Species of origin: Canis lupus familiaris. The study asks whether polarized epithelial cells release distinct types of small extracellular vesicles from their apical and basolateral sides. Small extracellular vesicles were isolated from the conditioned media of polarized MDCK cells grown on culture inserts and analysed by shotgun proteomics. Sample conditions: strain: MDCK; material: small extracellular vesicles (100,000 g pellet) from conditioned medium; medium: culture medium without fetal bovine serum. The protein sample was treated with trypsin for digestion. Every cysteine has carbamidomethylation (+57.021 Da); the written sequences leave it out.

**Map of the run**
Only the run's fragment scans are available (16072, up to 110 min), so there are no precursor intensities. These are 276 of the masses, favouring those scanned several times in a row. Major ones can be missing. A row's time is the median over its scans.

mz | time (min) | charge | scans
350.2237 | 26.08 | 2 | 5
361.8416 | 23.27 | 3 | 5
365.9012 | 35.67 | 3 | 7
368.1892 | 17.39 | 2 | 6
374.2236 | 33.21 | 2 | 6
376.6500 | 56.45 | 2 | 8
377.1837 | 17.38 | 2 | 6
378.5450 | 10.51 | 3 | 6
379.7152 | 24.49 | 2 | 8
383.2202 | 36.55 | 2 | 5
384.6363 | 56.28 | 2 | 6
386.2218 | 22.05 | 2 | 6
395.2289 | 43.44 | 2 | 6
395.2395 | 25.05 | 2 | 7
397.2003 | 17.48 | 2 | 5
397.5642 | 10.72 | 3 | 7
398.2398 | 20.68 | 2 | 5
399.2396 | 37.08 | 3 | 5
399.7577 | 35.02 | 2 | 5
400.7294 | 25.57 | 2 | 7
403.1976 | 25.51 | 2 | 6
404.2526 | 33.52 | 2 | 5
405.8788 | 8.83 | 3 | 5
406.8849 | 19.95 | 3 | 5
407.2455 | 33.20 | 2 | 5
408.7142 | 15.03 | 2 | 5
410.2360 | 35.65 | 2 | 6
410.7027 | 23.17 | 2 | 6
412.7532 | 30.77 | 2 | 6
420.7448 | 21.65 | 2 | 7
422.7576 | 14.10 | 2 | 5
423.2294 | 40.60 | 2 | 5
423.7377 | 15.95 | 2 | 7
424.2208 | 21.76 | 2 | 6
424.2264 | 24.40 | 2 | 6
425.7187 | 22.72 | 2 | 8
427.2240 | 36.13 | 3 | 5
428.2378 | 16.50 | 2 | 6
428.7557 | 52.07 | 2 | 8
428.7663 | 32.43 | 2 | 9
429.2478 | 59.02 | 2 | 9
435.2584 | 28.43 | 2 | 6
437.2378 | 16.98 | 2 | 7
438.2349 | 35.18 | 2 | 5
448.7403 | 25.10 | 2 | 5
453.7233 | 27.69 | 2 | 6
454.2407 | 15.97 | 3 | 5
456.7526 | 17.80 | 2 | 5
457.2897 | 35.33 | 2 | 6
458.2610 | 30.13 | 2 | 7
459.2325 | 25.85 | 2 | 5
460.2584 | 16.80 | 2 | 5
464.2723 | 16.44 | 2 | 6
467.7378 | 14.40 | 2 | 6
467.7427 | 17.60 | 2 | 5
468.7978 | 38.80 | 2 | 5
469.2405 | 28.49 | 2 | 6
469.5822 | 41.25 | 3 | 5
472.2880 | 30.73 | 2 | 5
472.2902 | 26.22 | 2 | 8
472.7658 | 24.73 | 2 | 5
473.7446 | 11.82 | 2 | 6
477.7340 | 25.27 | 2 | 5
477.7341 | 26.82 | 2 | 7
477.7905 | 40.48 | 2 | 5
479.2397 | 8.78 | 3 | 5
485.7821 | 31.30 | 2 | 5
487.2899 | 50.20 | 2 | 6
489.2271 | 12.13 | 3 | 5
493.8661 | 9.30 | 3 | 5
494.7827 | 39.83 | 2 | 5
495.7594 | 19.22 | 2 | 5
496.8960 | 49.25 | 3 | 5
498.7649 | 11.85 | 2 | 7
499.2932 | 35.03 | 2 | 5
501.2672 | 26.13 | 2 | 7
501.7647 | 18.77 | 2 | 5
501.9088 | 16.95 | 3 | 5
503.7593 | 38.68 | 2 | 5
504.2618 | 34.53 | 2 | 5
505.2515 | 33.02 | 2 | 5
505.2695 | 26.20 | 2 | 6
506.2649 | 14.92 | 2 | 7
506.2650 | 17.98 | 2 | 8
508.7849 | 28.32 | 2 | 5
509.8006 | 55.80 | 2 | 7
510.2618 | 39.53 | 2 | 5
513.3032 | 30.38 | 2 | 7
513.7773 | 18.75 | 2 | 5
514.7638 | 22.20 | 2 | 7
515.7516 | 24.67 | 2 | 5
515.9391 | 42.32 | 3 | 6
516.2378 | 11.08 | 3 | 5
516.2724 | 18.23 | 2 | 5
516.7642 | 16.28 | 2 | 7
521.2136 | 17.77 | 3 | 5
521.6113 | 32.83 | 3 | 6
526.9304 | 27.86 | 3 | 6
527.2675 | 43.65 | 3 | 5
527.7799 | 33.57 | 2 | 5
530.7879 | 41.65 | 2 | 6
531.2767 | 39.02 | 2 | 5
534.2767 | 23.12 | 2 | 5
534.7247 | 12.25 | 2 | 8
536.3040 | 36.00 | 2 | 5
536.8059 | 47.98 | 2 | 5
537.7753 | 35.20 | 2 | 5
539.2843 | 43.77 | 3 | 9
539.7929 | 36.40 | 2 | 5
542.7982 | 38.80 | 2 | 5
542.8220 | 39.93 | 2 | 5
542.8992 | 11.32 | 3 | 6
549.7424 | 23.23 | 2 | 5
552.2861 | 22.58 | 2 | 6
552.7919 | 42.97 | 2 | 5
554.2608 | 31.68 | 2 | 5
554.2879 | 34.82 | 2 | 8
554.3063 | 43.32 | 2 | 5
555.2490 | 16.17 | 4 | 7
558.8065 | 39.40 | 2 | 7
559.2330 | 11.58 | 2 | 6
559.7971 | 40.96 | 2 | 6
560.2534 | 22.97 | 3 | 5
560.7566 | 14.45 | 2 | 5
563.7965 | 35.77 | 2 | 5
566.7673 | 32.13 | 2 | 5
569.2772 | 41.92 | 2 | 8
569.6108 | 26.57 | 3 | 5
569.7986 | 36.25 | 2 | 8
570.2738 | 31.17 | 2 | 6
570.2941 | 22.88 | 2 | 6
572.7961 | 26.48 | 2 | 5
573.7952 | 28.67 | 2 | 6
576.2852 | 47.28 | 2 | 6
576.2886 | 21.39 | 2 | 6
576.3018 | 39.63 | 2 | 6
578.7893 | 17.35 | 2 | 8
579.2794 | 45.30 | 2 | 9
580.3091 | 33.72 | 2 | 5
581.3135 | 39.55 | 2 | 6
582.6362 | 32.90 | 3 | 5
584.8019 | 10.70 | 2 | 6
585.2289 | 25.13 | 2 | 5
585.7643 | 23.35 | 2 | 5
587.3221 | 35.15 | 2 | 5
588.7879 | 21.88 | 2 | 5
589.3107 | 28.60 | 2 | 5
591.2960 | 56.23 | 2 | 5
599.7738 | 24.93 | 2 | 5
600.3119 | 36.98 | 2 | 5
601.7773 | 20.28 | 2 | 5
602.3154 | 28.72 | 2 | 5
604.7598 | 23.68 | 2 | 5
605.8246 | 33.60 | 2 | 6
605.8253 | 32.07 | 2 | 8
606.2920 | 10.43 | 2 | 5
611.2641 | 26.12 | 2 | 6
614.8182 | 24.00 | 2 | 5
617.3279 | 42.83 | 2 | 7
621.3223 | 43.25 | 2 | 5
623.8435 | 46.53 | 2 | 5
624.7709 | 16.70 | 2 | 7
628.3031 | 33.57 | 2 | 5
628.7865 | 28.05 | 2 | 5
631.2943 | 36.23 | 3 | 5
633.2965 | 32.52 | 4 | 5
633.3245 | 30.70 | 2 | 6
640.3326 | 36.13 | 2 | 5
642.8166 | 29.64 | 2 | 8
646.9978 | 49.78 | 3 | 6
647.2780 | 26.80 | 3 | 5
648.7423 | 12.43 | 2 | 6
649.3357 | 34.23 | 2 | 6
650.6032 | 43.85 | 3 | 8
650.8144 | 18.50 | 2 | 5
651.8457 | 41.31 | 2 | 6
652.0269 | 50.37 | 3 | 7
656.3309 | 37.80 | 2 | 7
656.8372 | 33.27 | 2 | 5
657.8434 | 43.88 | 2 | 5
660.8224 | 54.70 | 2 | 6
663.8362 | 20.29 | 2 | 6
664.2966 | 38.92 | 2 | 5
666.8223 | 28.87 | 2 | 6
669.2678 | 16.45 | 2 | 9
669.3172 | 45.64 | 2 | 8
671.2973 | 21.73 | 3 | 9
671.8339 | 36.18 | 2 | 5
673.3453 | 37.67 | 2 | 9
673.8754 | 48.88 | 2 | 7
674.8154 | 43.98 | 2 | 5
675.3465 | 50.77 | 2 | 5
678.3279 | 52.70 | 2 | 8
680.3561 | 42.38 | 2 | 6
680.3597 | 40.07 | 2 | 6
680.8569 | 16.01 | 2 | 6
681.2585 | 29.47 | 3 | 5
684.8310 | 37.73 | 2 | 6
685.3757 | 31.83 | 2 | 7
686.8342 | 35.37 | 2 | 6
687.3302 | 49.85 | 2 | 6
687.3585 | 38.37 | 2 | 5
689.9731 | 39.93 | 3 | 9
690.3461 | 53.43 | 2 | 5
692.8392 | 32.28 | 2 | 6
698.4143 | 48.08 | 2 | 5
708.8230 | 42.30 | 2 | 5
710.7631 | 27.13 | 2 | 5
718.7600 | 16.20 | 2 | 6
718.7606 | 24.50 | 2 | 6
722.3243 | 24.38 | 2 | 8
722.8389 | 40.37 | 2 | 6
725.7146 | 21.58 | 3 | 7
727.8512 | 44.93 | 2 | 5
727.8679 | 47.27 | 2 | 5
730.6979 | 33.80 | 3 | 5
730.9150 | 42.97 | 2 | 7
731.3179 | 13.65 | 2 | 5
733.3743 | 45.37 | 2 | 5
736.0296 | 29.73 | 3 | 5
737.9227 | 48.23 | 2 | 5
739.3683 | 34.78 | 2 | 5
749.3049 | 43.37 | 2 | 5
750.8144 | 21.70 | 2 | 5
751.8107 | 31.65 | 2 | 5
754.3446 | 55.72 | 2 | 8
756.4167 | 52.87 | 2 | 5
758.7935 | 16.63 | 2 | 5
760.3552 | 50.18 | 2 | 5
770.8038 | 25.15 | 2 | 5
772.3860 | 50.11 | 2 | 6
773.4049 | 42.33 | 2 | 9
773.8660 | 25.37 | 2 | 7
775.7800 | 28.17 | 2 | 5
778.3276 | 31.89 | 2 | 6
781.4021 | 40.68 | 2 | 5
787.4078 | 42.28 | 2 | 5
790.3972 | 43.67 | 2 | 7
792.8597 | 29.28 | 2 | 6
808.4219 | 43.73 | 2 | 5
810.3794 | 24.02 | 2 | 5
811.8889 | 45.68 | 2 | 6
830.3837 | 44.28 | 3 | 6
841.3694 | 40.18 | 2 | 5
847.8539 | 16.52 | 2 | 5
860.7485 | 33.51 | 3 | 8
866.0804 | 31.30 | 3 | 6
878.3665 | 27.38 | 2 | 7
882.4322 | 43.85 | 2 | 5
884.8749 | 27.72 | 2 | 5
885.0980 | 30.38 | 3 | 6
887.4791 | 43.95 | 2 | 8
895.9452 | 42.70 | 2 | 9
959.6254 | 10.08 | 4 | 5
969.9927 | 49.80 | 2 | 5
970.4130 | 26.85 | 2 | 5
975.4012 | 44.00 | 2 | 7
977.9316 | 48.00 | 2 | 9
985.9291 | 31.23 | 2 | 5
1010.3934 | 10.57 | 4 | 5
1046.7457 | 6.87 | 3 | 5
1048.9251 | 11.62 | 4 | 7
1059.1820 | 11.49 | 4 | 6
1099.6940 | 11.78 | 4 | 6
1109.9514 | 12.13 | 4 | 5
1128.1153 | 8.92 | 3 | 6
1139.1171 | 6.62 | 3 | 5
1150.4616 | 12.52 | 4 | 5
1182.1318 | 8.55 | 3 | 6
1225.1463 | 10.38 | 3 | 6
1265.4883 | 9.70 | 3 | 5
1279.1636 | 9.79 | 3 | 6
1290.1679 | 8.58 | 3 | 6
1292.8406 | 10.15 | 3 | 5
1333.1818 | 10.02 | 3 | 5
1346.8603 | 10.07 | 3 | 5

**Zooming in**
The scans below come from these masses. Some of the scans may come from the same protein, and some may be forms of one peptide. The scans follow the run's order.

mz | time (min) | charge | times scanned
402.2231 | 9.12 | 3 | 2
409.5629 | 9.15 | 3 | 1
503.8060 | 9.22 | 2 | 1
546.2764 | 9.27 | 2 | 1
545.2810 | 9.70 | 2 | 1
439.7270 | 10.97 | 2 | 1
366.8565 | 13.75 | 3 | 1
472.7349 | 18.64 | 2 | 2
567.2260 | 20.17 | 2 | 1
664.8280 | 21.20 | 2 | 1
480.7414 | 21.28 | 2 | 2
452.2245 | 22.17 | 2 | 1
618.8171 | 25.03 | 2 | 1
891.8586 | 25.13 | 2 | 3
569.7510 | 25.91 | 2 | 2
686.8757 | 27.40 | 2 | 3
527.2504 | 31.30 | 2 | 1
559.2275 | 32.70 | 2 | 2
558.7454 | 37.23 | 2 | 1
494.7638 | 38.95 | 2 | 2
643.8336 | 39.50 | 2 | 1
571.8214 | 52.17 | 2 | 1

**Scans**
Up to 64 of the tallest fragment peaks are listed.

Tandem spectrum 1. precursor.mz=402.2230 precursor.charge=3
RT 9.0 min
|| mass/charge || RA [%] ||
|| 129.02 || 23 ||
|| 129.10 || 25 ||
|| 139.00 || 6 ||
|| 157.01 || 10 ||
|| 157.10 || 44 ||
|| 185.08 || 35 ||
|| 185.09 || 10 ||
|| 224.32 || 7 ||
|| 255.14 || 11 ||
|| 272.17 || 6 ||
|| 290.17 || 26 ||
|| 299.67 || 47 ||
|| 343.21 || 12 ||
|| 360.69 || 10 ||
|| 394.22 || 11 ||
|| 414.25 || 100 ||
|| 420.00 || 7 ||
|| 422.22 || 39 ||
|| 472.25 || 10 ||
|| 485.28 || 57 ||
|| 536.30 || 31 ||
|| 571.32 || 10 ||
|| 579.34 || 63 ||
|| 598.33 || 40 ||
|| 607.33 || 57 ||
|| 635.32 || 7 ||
Candidate sequences:
1. RPQGPAAASPPR: low, 45%
Fragment ions: {"y2-17": 255.14, "y2": 272.17, "y6^2": 299.67, "b4-17": 422.22, "b5": 536.30, "a6": 579.34, "y6": 598.33, "b6": 607.33}

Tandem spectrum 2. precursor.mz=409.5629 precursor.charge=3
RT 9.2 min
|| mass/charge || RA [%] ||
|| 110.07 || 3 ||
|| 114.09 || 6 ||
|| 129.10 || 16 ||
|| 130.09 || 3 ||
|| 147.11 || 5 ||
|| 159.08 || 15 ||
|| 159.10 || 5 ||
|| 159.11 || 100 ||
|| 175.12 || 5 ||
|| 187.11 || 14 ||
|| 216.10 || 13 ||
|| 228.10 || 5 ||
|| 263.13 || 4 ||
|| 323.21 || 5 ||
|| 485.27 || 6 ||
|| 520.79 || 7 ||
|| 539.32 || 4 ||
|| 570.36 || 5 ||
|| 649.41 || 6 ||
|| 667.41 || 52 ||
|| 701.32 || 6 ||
Candidate sequences:
1. SVASSQPPKPTK: high, 90%
Fragment ions: {"y1-18": 129.10, "y1-17": 130.09, "y1": 147.11, "internal AS": 159.08, "a2": 159.11, "b2": 187.11, "internal SQ": 216.10, "internal PPK": 323.21, "y9^2": 485.27, "y10^2": 520.79, "y5": 570.36, "y6-18": 649.41, "y6": 667.41}

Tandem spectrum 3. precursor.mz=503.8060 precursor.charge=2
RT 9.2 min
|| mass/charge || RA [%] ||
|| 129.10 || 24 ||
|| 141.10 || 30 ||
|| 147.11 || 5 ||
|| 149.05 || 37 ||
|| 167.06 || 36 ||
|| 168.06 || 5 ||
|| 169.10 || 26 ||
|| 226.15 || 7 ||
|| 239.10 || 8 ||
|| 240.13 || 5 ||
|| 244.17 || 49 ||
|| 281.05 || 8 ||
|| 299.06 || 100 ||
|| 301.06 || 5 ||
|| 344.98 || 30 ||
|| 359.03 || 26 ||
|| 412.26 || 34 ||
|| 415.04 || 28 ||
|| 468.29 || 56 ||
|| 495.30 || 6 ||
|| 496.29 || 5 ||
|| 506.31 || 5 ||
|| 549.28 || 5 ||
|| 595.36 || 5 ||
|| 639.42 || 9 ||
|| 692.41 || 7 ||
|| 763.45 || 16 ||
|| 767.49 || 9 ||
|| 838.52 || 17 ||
Candidate sequences:
1. APAQKVPAPK: very high, 99%
Fragment ions: {"y1-18": 129.10, "a2": 141.10, "y1": 147.11, "b2": 169.10, "y2-18": 226.15, "b3": 240.13, "y2": 244.17, "y4": 412.26, "y9^2": 468.29, "parent-17^2": 495.30, "b5": 496.29, "b6": 595.36, "y6": 639.42, "b7": 692.41, "b8": 763.45, "y7": 767.49, "y8": 838.52}

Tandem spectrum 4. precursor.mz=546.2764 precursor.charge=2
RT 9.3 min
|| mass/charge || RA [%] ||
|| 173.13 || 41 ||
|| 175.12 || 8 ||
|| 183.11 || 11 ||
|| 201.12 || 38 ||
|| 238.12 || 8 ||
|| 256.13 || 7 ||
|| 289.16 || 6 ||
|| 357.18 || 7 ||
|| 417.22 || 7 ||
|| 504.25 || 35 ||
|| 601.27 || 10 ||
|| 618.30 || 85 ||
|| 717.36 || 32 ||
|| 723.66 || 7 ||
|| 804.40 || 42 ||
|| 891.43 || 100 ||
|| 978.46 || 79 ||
Candidate sequences:
1. ISSSVNSQNR: very high, 99%
Fragment ions: {"a2": 173.13, "y1": 175.12, "b2-18": 183.11, "b2": 201.12, "y2": 289.16, "b4-18": 357.18, "y3": 417.22, "y4": 504.25, "y5-17": 601.27, "y5": 618.30, "y6": 717.36, "y7": 804.40, "y8": 891.43, "y9": 978.46}

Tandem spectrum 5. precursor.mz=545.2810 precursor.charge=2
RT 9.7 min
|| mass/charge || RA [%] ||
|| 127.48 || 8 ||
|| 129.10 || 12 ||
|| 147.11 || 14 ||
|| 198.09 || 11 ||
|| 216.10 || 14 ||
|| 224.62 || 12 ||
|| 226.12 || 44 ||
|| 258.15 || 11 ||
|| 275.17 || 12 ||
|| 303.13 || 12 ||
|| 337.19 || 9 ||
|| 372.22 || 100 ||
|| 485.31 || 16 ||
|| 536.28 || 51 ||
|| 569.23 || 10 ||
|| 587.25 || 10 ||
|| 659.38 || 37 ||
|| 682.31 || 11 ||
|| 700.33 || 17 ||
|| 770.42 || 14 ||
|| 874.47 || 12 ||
Candidate sequences:
1. QSSQSSLPQK: very high, 99%
Fragment ions: {"y1-18": 129.10, "y1": 147.11, "b2-18": 198.09, "b2": 216.10, "internal PQ": 226.12, "y2-17": 258.15, "y2": 275.17, "b3": 303.13, "y3": 372.22, "y4": 485.31, "parent-18^2": 536.28, "b6-18": 587.25, "y6": 659.38, "b7-18": 700.33, "y7-17": 770.42, "y8": 874.47}

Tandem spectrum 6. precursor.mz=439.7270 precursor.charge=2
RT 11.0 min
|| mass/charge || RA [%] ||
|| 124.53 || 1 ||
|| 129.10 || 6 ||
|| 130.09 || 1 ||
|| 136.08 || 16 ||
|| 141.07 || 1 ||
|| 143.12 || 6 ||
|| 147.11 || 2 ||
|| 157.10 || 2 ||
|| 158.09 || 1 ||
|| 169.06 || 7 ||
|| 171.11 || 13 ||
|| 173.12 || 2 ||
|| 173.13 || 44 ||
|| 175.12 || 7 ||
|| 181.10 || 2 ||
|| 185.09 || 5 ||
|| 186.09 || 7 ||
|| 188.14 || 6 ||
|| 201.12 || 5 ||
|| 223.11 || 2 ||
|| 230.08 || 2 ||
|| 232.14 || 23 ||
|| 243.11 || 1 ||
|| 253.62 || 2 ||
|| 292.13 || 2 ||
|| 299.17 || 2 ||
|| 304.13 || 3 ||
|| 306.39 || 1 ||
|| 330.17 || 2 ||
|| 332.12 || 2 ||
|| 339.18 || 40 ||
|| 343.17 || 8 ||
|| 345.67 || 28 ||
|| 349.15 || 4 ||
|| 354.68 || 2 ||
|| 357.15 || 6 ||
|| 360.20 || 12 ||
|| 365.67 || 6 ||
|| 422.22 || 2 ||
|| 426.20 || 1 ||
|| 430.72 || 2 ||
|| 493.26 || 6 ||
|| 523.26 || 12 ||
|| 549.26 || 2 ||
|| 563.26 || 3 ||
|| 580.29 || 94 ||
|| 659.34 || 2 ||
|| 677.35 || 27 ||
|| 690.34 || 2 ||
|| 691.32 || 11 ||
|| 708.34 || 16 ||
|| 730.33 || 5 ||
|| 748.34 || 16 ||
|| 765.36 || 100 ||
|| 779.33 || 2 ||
Candidate sequences:
1. IGQGYQGR: very high, 99%
Fragment ions: {"immonium Y": 136.08, "a2": 143.12, "y1-17": 158.09, "b2": 171.11, "y1": 175.12, "internal GQ": 186.09, "y2": 232.14, "internal GQG": 243.11, "y4-17^2": 253.62, "internal YQ": 292.13, "b3": 299.17, "y3-17": 343.17, "internal QGY": 349.15, "y6^2": 354.68, "y3": 360.20, "parent-18^2": 430.72, "y4": 523.26, "y5-17": 563.26, "y5": 580.29, "y6-17": 691.32, "y6": 708.34, "y7-17": 748.34, "y7": 765.36}

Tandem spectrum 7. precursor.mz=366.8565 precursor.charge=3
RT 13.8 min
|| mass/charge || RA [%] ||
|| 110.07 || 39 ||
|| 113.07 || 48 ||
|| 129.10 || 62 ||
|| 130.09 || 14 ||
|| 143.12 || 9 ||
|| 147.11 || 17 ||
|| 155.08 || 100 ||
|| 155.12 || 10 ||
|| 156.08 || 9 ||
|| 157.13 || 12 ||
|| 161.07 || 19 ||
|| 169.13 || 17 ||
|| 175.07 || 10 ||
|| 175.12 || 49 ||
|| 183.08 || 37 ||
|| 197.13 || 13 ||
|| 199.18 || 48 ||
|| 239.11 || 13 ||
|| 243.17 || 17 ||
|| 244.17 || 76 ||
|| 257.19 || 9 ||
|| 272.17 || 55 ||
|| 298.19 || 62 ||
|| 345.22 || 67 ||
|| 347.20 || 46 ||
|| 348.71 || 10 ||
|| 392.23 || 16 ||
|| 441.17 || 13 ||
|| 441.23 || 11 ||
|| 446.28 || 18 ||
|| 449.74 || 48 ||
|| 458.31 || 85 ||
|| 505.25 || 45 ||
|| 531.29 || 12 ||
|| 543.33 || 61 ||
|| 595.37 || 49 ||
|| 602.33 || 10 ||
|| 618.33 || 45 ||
Candidate sequences:
1. EADSTHLAVR: very high, 99%
Fragment ions: {"immonium H": 110.07, "y1": 175.12, "b2-18": 183.08, "y5^2": 298.19, "y3": 345.22, "y6^2": 348.71, "y7^2": 392.23, "internal DSTH": 441.17, "y8^2": 449.74, "y4": 458.31, "y5": 595.37}

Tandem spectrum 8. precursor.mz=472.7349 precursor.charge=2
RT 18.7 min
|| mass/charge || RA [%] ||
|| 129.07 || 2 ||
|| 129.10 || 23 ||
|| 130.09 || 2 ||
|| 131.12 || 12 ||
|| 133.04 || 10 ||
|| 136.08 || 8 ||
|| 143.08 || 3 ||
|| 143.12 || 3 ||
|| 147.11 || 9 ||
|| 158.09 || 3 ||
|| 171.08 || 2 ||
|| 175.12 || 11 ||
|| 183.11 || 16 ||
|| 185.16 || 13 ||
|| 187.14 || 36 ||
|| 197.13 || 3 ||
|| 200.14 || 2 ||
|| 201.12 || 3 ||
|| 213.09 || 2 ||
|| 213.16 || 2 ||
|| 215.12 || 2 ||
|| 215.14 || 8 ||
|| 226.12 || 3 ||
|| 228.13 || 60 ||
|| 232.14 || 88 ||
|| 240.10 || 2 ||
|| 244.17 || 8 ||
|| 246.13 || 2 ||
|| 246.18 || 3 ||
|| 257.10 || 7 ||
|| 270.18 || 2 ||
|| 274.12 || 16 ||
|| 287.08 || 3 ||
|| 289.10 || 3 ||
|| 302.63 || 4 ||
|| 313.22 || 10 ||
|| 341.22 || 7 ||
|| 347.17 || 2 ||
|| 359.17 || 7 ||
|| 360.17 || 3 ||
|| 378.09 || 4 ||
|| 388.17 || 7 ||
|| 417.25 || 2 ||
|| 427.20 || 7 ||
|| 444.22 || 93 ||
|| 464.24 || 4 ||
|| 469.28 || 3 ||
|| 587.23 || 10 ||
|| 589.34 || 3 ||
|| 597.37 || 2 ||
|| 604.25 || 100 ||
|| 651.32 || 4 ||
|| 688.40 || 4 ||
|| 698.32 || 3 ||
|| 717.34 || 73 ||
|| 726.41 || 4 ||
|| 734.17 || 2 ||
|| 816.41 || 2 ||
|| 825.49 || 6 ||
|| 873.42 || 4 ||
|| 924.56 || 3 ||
Candidate sequences:
1. AGVICPDGR: very high, 99%
Fragment ions: {"b2": 129.07, "immonium C(cam)": 133.04, "y1-17": 158.09, "y1": 175.12, "internal VI-28": 185.16, "a3": 200.14, "internal PD": 213.09, "internal VI": 213.16, "y2-17": 215.12, "b3": 228.13, "y2": 232.14, "internal IC-28": 246.13, "internal GVI": 270.18, "internal IC": 274.12, "y5^2": 302.63, "a4": 313.22, "b4": 341.22, "y3": 347.17, "y6^2": 359.17, "y4-17": 427.20, "y4": 444.22, "y5-17": 587.23, "y5": 604.25, "y6": 717.34, "y8": 873.42}

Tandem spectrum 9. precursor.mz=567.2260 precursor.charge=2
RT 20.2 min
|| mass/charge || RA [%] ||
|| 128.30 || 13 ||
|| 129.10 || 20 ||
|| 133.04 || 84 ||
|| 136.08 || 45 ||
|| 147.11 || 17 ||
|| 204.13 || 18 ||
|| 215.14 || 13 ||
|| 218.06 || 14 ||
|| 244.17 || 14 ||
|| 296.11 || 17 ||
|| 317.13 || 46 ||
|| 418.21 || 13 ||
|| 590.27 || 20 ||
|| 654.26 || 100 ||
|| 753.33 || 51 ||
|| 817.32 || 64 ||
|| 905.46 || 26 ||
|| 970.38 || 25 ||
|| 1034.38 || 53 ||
Candidate sequences:
1. VGCYGDM(ox)MGK: low, 55%
2. VGCYGDMM(ox)GK: low, 40%
Fragment ions (best match): {"a2": 129.10, "immonium C(cam)": 133.04, "immonium Y": 136.08, "y1": 147.11, "y2": 204.13, "internal GC": 218.06, "b3": 317.13, "y4-64": 418.21, "y6": 654.26, "y7-64": 753.33, "y7": 817.32, "y9": 1034.38}

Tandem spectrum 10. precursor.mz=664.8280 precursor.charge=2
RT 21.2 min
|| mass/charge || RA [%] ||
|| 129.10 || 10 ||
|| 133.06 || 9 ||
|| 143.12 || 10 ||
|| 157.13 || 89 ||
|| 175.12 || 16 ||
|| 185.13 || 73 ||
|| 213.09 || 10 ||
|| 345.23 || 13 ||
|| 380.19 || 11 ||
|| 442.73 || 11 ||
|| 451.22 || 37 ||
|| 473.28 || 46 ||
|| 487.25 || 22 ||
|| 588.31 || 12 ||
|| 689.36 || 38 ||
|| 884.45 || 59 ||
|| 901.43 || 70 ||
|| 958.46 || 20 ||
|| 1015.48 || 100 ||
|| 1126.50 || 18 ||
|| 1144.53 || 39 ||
Candidate sequences:
1. LAEGGPDTDQAVR: very high, 99%
Fragment ions: {"a2": 157.13, "y1": 175.12, "b2": 185.13, "internal PD": 213.09, "y3": 345.23, "y8^2": 451.22, "y4": 473.28, "y5": 588.31, "y6": 689.36, "y8": 901.43, "y9": 958.46, "y10": 1015.48, "y11-18": 1126.50, "y11": 1144.53}

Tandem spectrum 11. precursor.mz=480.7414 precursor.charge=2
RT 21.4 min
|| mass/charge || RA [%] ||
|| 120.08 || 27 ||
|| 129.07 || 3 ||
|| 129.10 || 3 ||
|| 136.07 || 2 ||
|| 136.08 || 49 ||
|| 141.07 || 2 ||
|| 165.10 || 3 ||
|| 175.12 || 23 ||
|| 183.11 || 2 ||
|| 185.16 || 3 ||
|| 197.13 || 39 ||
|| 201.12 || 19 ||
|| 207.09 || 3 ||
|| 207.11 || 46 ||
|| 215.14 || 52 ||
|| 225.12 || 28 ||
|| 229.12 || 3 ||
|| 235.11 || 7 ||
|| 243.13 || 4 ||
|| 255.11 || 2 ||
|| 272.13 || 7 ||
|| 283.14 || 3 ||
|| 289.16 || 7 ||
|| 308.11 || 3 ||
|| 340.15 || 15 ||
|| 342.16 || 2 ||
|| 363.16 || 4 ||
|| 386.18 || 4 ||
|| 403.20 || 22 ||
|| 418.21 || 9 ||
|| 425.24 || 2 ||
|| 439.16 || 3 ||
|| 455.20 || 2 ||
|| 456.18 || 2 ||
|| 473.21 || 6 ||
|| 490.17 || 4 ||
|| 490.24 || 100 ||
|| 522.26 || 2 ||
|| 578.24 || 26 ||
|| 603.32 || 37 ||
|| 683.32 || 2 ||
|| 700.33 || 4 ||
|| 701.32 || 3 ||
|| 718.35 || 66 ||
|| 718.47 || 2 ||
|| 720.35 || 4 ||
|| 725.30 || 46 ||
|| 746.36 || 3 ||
Candidate sequences:
1. ELDLSNNR: very high, 99%
Fragment ions: {"y1": 175.12, "internal LS-18": 183.11, "internal LS": 201.12, "a2": 215.14, "b2-18": 225.12, "internal LD": 229.12, "b2": 243.13, "y2-17": 272.13, "y2": 289.16, "b3-18": 340.15, "y3-17": 386.18, "y3": 403.20, "y4-17": 473.21, "y4": 490.24, "y5": 603.32, "y6-18": 700.33, "y6-17": 701.32, "y6": 718.35}

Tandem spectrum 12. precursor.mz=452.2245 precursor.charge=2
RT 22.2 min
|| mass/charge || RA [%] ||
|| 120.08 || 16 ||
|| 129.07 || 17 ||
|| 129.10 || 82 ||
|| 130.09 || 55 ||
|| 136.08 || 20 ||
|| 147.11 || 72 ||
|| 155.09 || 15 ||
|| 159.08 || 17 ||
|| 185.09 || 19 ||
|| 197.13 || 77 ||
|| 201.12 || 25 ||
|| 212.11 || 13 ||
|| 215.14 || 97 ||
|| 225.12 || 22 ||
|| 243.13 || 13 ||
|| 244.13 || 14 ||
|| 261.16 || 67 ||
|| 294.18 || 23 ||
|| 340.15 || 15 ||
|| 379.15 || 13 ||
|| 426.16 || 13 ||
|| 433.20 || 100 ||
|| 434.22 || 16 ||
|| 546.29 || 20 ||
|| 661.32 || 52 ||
Candidate sequences:
1. ELDLGDNK: very high, 99%
Fragment ions: {"y1-18": 129.10, "y1-17": 130.09, "y1": 147.11, "a2": 215.14, "b2-18": 225.12, "b2": 243.13, "y2-17": 244.13, "y2": 261.16, "b3-18": 340.15, "y4": 433.20, "y5": 546.29, "y6": 661.32}

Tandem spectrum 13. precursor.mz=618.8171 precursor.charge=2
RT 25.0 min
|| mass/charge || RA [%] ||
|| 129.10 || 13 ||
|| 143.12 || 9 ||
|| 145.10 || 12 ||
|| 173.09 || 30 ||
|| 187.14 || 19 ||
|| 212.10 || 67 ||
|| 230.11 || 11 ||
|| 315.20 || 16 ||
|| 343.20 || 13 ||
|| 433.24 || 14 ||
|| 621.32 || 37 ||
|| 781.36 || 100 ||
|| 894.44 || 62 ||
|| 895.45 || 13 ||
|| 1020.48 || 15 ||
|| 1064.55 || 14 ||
Candidate sequences:
1. ATGLLCSTTQGK: very high, 99%
Fragment ions: {"y1-18": 129.10, "a2": 145.10, "b2": 173.09, "b3-18": 212.10, "b3": 230.11, "a4": 315.20, "b4": 343.20, "y4": 433.24, "y6": 621.32, "y7": 781.36, "y8": 894.44, "y10": 1064.55}

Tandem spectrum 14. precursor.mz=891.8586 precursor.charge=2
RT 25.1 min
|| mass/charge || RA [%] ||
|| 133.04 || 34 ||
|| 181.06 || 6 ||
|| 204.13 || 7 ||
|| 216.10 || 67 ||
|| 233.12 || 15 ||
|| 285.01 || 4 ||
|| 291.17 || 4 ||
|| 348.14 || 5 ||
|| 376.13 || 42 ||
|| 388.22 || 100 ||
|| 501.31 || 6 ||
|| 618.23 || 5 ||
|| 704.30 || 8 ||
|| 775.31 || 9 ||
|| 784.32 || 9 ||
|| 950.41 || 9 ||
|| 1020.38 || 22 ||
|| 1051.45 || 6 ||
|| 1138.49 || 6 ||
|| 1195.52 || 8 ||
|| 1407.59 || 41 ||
Candidate sequences:
1. SQCPDGSTCCELPSGK: very high, 99%
Fragment ions: {"immonium C(cam)": 133.04, "y2": 204.13, "b2": 216.10, "y3": 291.17, "a3": 348.14, "b3": 376.13, "y4": 388.22, "y5": 501.31, "y13^2": 704.30, "y14-18^2": 775.31, "y14^2": 784.32, "y8": 950.41, "y9": 1051.45, "y10": 1138.49, "y11": 1195.52, "y13": 1407.59}

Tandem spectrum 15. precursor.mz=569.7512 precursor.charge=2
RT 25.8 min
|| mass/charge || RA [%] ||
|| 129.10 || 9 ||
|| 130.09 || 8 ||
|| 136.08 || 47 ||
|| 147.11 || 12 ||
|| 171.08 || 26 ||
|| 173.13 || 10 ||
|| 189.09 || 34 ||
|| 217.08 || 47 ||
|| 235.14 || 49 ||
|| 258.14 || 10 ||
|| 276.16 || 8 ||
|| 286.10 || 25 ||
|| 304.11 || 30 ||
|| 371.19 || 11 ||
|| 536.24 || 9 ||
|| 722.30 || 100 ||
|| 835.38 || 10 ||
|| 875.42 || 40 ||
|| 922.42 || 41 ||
Candidate sequences:
1. TDSIGEEMEK: very high, 99%
Fragment ions: {"y1-18": 129.10, "y1-17": 130.09, "y1": 147.11, "a2": 189.09, "b2": 217.08, "y2-18": 258.14, "y2": 276.16, "b3-18": 286.10, "b3": 304.11, "y4": 536.24, "y6": 722.30, "y7": 835.38, "y8": 922.42}

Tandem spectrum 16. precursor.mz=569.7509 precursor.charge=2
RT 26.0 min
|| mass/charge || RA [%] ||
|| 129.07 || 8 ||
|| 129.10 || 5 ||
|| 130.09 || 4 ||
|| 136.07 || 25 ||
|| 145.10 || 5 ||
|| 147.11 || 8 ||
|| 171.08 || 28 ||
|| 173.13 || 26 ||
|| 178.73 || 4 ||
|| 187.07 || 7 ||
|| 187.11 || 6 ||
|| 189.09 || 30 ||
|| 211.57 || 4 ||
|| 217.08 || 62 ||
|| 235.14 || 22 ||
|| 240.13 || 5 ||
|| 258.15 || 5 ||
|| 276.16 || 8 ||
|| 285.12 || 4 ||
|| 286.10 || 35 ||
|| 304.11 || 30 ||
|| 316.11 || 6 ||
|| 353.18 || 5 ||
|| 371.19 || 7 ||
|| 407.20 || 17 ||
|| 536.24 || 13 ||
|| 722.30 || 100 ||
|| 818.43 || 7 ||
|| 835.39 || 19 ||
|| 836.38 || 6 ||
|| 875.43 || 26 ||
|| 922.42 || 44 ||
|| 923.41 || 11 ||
The same precursor as scan 15 and at about the same time. The peaks in common include that scan's b2, b3, y1, y2, y4, y6, y7 and y8.
Candidate sequences:
1. TDSIGEEMEK: very high, 99%
Fragment ions: {"y1-18": 129.10, "y1-17": 130.09, "y1": 147.11, "internal GE": 187.07, "a2": 189.09, "b2": 217.08, "y2-18": 258.15, "y2": 276.16, "b3-18": 286.10, "b3": 304.11, "internal GEE": 316.11, "y3": 407.20, "y4": 536.24, "y6": 722.30, "y7": 835.39, "y8": 922.42}

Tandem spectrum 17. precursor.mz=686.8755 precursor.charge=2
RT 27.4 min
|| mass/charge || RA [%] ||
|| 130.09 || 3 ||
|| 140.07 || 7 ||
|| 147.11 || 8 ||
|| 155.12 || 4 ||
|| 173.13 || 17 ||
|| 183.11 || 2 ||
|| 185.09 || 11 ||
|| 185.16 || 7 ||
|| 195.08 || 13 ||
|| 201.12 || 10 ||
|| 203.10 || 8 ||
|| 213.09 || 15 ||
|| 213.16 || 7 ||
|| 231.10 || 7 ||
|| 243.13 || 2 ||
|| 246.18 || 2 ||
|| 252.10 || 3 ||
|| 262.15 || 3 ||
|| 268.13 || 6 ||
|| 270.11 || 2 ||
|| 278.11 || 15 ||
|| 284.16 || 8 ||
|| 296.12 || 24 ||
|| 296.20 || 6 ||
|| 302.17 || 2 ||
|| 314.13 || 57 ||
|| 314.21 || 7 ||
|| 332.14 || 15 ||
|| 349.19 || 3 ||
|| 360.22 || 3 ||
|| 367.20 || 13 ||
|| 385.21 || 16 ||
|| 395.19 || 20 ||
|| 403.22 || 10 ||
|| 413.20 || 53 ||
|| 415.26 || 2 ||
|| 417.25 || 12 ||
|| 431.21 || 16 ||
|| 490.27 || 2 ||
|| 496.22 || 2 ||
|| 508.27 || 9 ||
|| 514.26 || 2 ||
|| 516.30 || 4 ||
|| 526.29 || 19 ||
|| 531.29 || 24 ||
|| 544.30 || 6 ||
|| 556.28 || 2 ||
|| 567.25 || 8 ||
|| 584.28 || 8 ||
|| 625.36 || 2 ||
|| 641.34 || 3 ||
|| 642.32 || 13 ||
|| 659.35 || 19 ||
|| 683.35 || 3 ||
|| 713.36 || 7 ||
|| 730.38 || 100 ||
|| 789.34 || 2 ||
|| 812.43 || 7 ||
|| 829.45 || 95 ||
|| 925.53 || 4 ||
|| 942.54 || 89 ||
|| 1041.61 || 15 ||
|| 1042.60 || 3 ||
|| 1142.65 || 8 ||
Candidate sequences:
1. ETTVLVAQNGNVK: very high, 99%
Fragment ions: {"y1-17": 130.09, "y1": 147.11, "internal TV-28": 173.13, "internal TV-18": 183.11, "internal VL-28": 185.16, "internal TV": 201.12, "a2": 203.10, "b2-18": 213.09, "internal VL": 213.16, "b2": 231.10, "y2": 246.18, "internal TTV-18": 284.16, "internal TVL-18": 296.20, "internal TTV": 302.17, "b3-18": 314.13, "internal TVL": 314.21, "b3": 332.14, "y3": 360.22, "a4": 403.22, "b4-18": 413.20, "internal TTVL": 415.26, "y4": 417.25, "b4": 431.21, "y5-17": 514.26, "a5": 516.30, "b5-18": 526.29, "y5": 531.29, "b5": 544.30, "b6-18": 625.36, "y6-17": 642.32, "y6": 659.35, "y7-17": 713.36, "y7": 730.38, "y8-17": 812.43, "y8": 829.45, "y9": 942.54, "y10": 1041.61, "y11": 1142.65}

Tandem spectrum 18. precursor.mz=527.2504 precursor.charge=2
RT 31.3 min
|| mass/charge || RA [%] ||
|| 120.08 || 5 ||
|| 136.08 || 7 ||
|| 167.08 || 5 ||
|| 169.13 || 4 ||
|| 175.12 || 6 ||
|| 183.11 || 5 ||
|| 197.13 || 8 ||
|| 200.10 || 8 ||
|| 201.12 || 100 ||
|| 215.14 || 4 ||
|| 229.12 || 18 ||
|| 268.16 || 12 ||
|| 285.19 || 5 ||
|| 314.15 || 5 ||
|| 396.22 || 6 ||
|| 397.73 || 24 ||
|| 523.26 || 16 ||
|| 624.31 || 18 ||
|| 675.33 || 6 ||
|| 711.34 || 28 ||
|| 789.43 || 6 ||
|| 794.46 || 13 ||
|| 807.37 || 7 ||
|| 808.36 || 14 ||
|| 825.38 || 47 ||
Candidate sequences:
1. DLNSTFNSR: very high, 99%
Fragment ions: {"immonium F": 120.08, "y1": 175.12, "a2": 201.12, "b2": 229.12, "y4": 523.26, "y5": 624.31, "y6": 711.34, "y7-18": 807.37, "y7-17": 808.36, "y7": 825.38}

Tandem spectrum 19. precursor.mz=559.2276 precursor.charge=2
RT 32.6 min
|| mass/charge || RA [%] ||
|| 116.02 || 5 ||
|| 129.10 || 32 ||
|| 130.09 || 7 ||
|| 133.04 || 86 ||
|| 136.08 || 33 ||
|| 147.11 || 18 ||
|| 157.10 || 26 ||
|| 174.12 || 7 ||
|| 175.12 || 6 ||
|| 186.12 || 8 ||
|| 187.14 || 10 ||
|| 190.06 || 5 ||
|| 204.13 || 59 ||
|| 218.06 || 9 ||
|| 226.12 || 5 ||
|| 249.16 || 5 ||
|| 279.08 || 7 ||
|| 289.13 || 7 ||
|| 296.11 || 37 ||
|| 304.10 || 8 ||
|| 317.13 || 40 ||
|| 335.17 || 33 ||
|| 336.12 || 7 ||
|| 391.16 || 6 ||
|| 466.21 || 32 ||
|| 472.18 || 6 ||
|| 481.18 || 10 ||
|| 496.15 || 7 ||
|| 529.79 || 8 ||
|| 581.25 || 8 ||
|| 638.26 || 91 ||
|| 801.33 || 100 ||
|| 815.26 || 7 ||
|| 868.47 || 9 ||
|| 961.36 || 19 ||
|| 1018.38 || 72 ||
Candidate sequences:
1. VGCYGDMMGK: very high, 99%
Fragment ions: {"a2": 129.10, "y1-17": 130.09, "immonium C(cam)": 133.04, "immonium Y": 136.08, "y1": 147.11, "b2": 157.10, "y2-18": 186.12, "internal GC-28": 190.06, "y2": 204.13, "internal GC": 218.06, "a3": 289.13, "internal GDM": 304.10, "b3": 317.13, "y3": 335.17, "internal YGD": 336.12, "y4": 466.21, "y8-18^2": 472.18, "y8^2": 481.18, "internal CYGD": 496.15, "y5": 581.25, "y6": 638.26, "y7": 801.33, "y8": 961.36, "y9": 1018.38}

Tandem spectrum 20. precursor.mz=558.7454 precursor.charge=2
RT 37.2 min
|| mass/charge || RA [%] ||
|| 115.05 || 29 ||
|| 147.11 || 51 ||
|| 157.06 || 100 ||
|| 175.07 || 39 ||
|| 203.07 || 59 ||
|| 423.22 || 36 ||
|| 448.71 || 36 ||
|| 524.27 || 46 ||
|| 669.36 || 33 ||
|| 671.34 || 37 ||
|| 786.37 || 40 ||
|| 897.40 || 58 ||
Candidate sequences:
1. SDQDFTFEK: very high, 99%
Fragment ions: {"y1": 147.11, "a2": 175.07, "b2": 203.07, "y3": 423.22, "y7-18^2": 448.71, "y4": 524.27, "y5": 671.34, "y6": 786.37, "y7-17": 897.40}

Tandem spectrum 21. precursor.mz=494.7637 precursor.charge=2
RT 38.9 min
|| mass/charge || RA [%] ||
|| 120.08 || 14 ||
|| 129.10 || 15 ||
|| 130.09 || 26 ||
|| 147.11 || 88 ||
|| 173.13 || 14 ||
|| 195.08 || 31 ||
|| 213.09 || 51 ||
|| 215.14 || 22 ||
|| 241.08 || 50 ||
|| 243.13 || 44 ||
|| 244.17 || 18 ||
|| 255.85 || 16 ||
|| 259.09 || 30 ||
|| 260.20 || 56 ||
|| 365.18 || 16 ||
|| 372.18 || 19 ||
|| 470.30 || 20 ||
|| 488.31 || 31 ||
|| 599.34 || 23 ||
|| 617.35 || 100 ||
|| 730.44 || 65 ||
Candidate sequences:
1. EELEEVIK: high, 95%
Fragment ions: {"y1-18": 129.10, "y1-17": 130.09, "y1": 147.11, "internal EL-28": 215.14, "b2-18": 241.08, "internal EL": 243.13, "b2": 259.09, "y2": 260.20, "b3": 372.18, "y4-18": 470.30, "y4": 488.31, "y5-18": 599.34, "y5": 617.35, "y6": 730.44}

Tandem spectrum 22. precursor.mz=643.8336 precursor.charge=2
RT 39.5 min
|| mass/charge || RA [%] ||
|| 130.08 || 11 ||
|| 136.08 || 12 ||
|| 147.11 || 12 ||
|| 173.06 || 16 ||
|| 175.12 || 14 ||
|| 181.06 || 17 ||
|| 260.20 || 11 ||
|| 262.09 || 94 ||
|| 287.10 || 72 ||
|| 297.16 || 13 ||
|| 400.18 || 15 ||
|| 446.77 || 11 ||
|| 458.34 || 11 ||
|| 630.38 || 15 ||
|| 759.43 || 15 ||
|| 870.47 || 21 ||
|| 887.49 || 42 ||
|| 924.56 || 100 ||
Candidate sequences:
1. DGNIQEGDVVLK: very high, 99%
Fragment ions: {"y1-17": 130.08, "y1": 147.11, "b2": 173.06, "y2": 260.20, "b3": 287.10, "b4": 400.18, "y4": 458.34, "y6": 630.38, "y7": 759.43, "y8-17": 870.47, "y8": 887.49}

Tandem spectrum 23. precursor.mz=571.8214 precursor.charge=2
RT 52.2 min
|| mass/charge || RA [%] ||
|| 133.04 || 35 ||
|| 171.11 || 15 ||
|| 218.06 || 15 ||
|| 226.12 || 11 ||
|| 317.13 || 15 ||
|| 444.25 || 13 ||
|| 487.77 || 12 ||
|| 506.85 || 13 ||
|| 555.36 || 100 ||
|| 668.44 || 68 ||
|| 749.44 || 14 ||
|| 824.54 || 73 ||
Candidate sequences:
1. TGCGVLPAVLR: high, 90%
Fragment ions: {"immonium C(cam)": 133.04, "internal AV": 171.11, "internal GC": 218.06, "internal CGV": 317.13, "y5": 555.36, "y6": 668.44, "y8": 824.54}

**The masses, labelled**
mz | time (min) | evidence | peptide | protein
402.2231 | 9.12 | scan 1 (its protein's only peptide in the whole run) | RPQGPAAASPPR (only a guess) | CTHRC1, if the peptide is right (rests on one peptide)
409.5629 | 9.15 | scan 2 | SVASSQPPKPTK | TJP1
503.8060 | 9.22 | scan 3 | APAQKVPAPK | Large ribosomal subunit protein eL14 (A0A8C0T7F9)
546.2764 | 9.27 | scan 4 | ISSSVNSQNR | mannosyl-oligosaccharide 1,3-1,6-alpha-mannosidase (A0A8C0S692)
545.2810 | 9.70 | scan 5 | QSSQSSLPQK | mannosyl-oligosaccharide 1,3-1,6-alpha-mannosidase (A0A8C0S692)
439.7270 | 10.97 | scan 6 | IGQGYQGR | VCAN
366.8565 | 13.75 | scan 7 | EADSTHLAVR | GRN
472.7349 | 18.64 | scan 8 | AGVICPDGR | GRN
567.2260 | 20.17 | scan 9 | VGCYGDM(ox)MGK (site uncertain) | VCAN
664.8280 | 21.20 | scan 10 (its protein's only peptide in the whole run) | LAEGGPDTDQAVR | FAM234A (rests on one peptide)
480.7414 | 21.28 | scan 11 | ELDLSNNR | RNH1
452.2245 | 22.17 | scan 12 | ELDLGDNK | RNH1
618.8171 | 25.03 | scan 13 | ATGLLCSTTQGK | mannosyl-oligosaccharide 1,3-1,6-alpha-mannosidase (A0A8C0S692)
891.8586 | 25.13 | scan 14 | SQCPDGSTCCELPSGK | GRN
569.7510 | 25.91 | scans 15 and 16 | TDSIGEEMEK | VCAN
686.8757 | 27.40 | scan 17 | ETTVLVAQNGNVK | VCAN
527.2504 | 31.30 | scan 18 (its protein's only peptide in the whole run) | DLNSTFNSR | PLCD1 (rests on one peptide)
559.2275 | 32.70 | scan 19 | VGCYGDMMGK | VCAN
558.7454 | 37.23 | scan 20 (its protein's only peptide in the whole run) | SDQDFTFEK | GALK2 (rests on one peptide)
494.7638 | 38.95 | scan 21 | EELEEVIK | PSMA5
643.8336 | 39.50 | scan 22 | DGNIQEGDVVLK | TJP1
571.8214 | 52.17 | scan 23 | TGCGVLPAVLR | RNH1

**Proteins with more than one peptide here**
- Scans 2 and 22: 2 peptides of Tight junction protein 1 (TJP1, O97758). These scans cover residues 174-185 and 219-230 of its 1769 residues.
- Scans 4, 5 and 13: 3 peptides of mannosyl-oligosaccharide 1,3-1,6-alpha-mannosidase (A0A8C0S692). These scans cover residues 801-810, 1054-1063 and 1255-1266 of its 1317 residues.
- Scans 6, 9, 15, 16, 17 and 19: 4 peptides of Versican core protein (VCAN, A0A8P0NAS1). These scans cover residues 81-101, 216-225 and 2174-2183 of its 3401 residues.
- Scans 7, 8 and 14: 3 peptides of Progranulin (GRN, A0A8C0M712). These scans cover residues 265-289 and 558-567 of its 653 residues.
- Scans 11, 12 and 23: 3 peptides of Ribonuclease/angiogenin inhibitor 1 (RNH1, A0A8C0TL53). These scans cover residues 204-214, 335-342 and 506-513 of its 565 residues.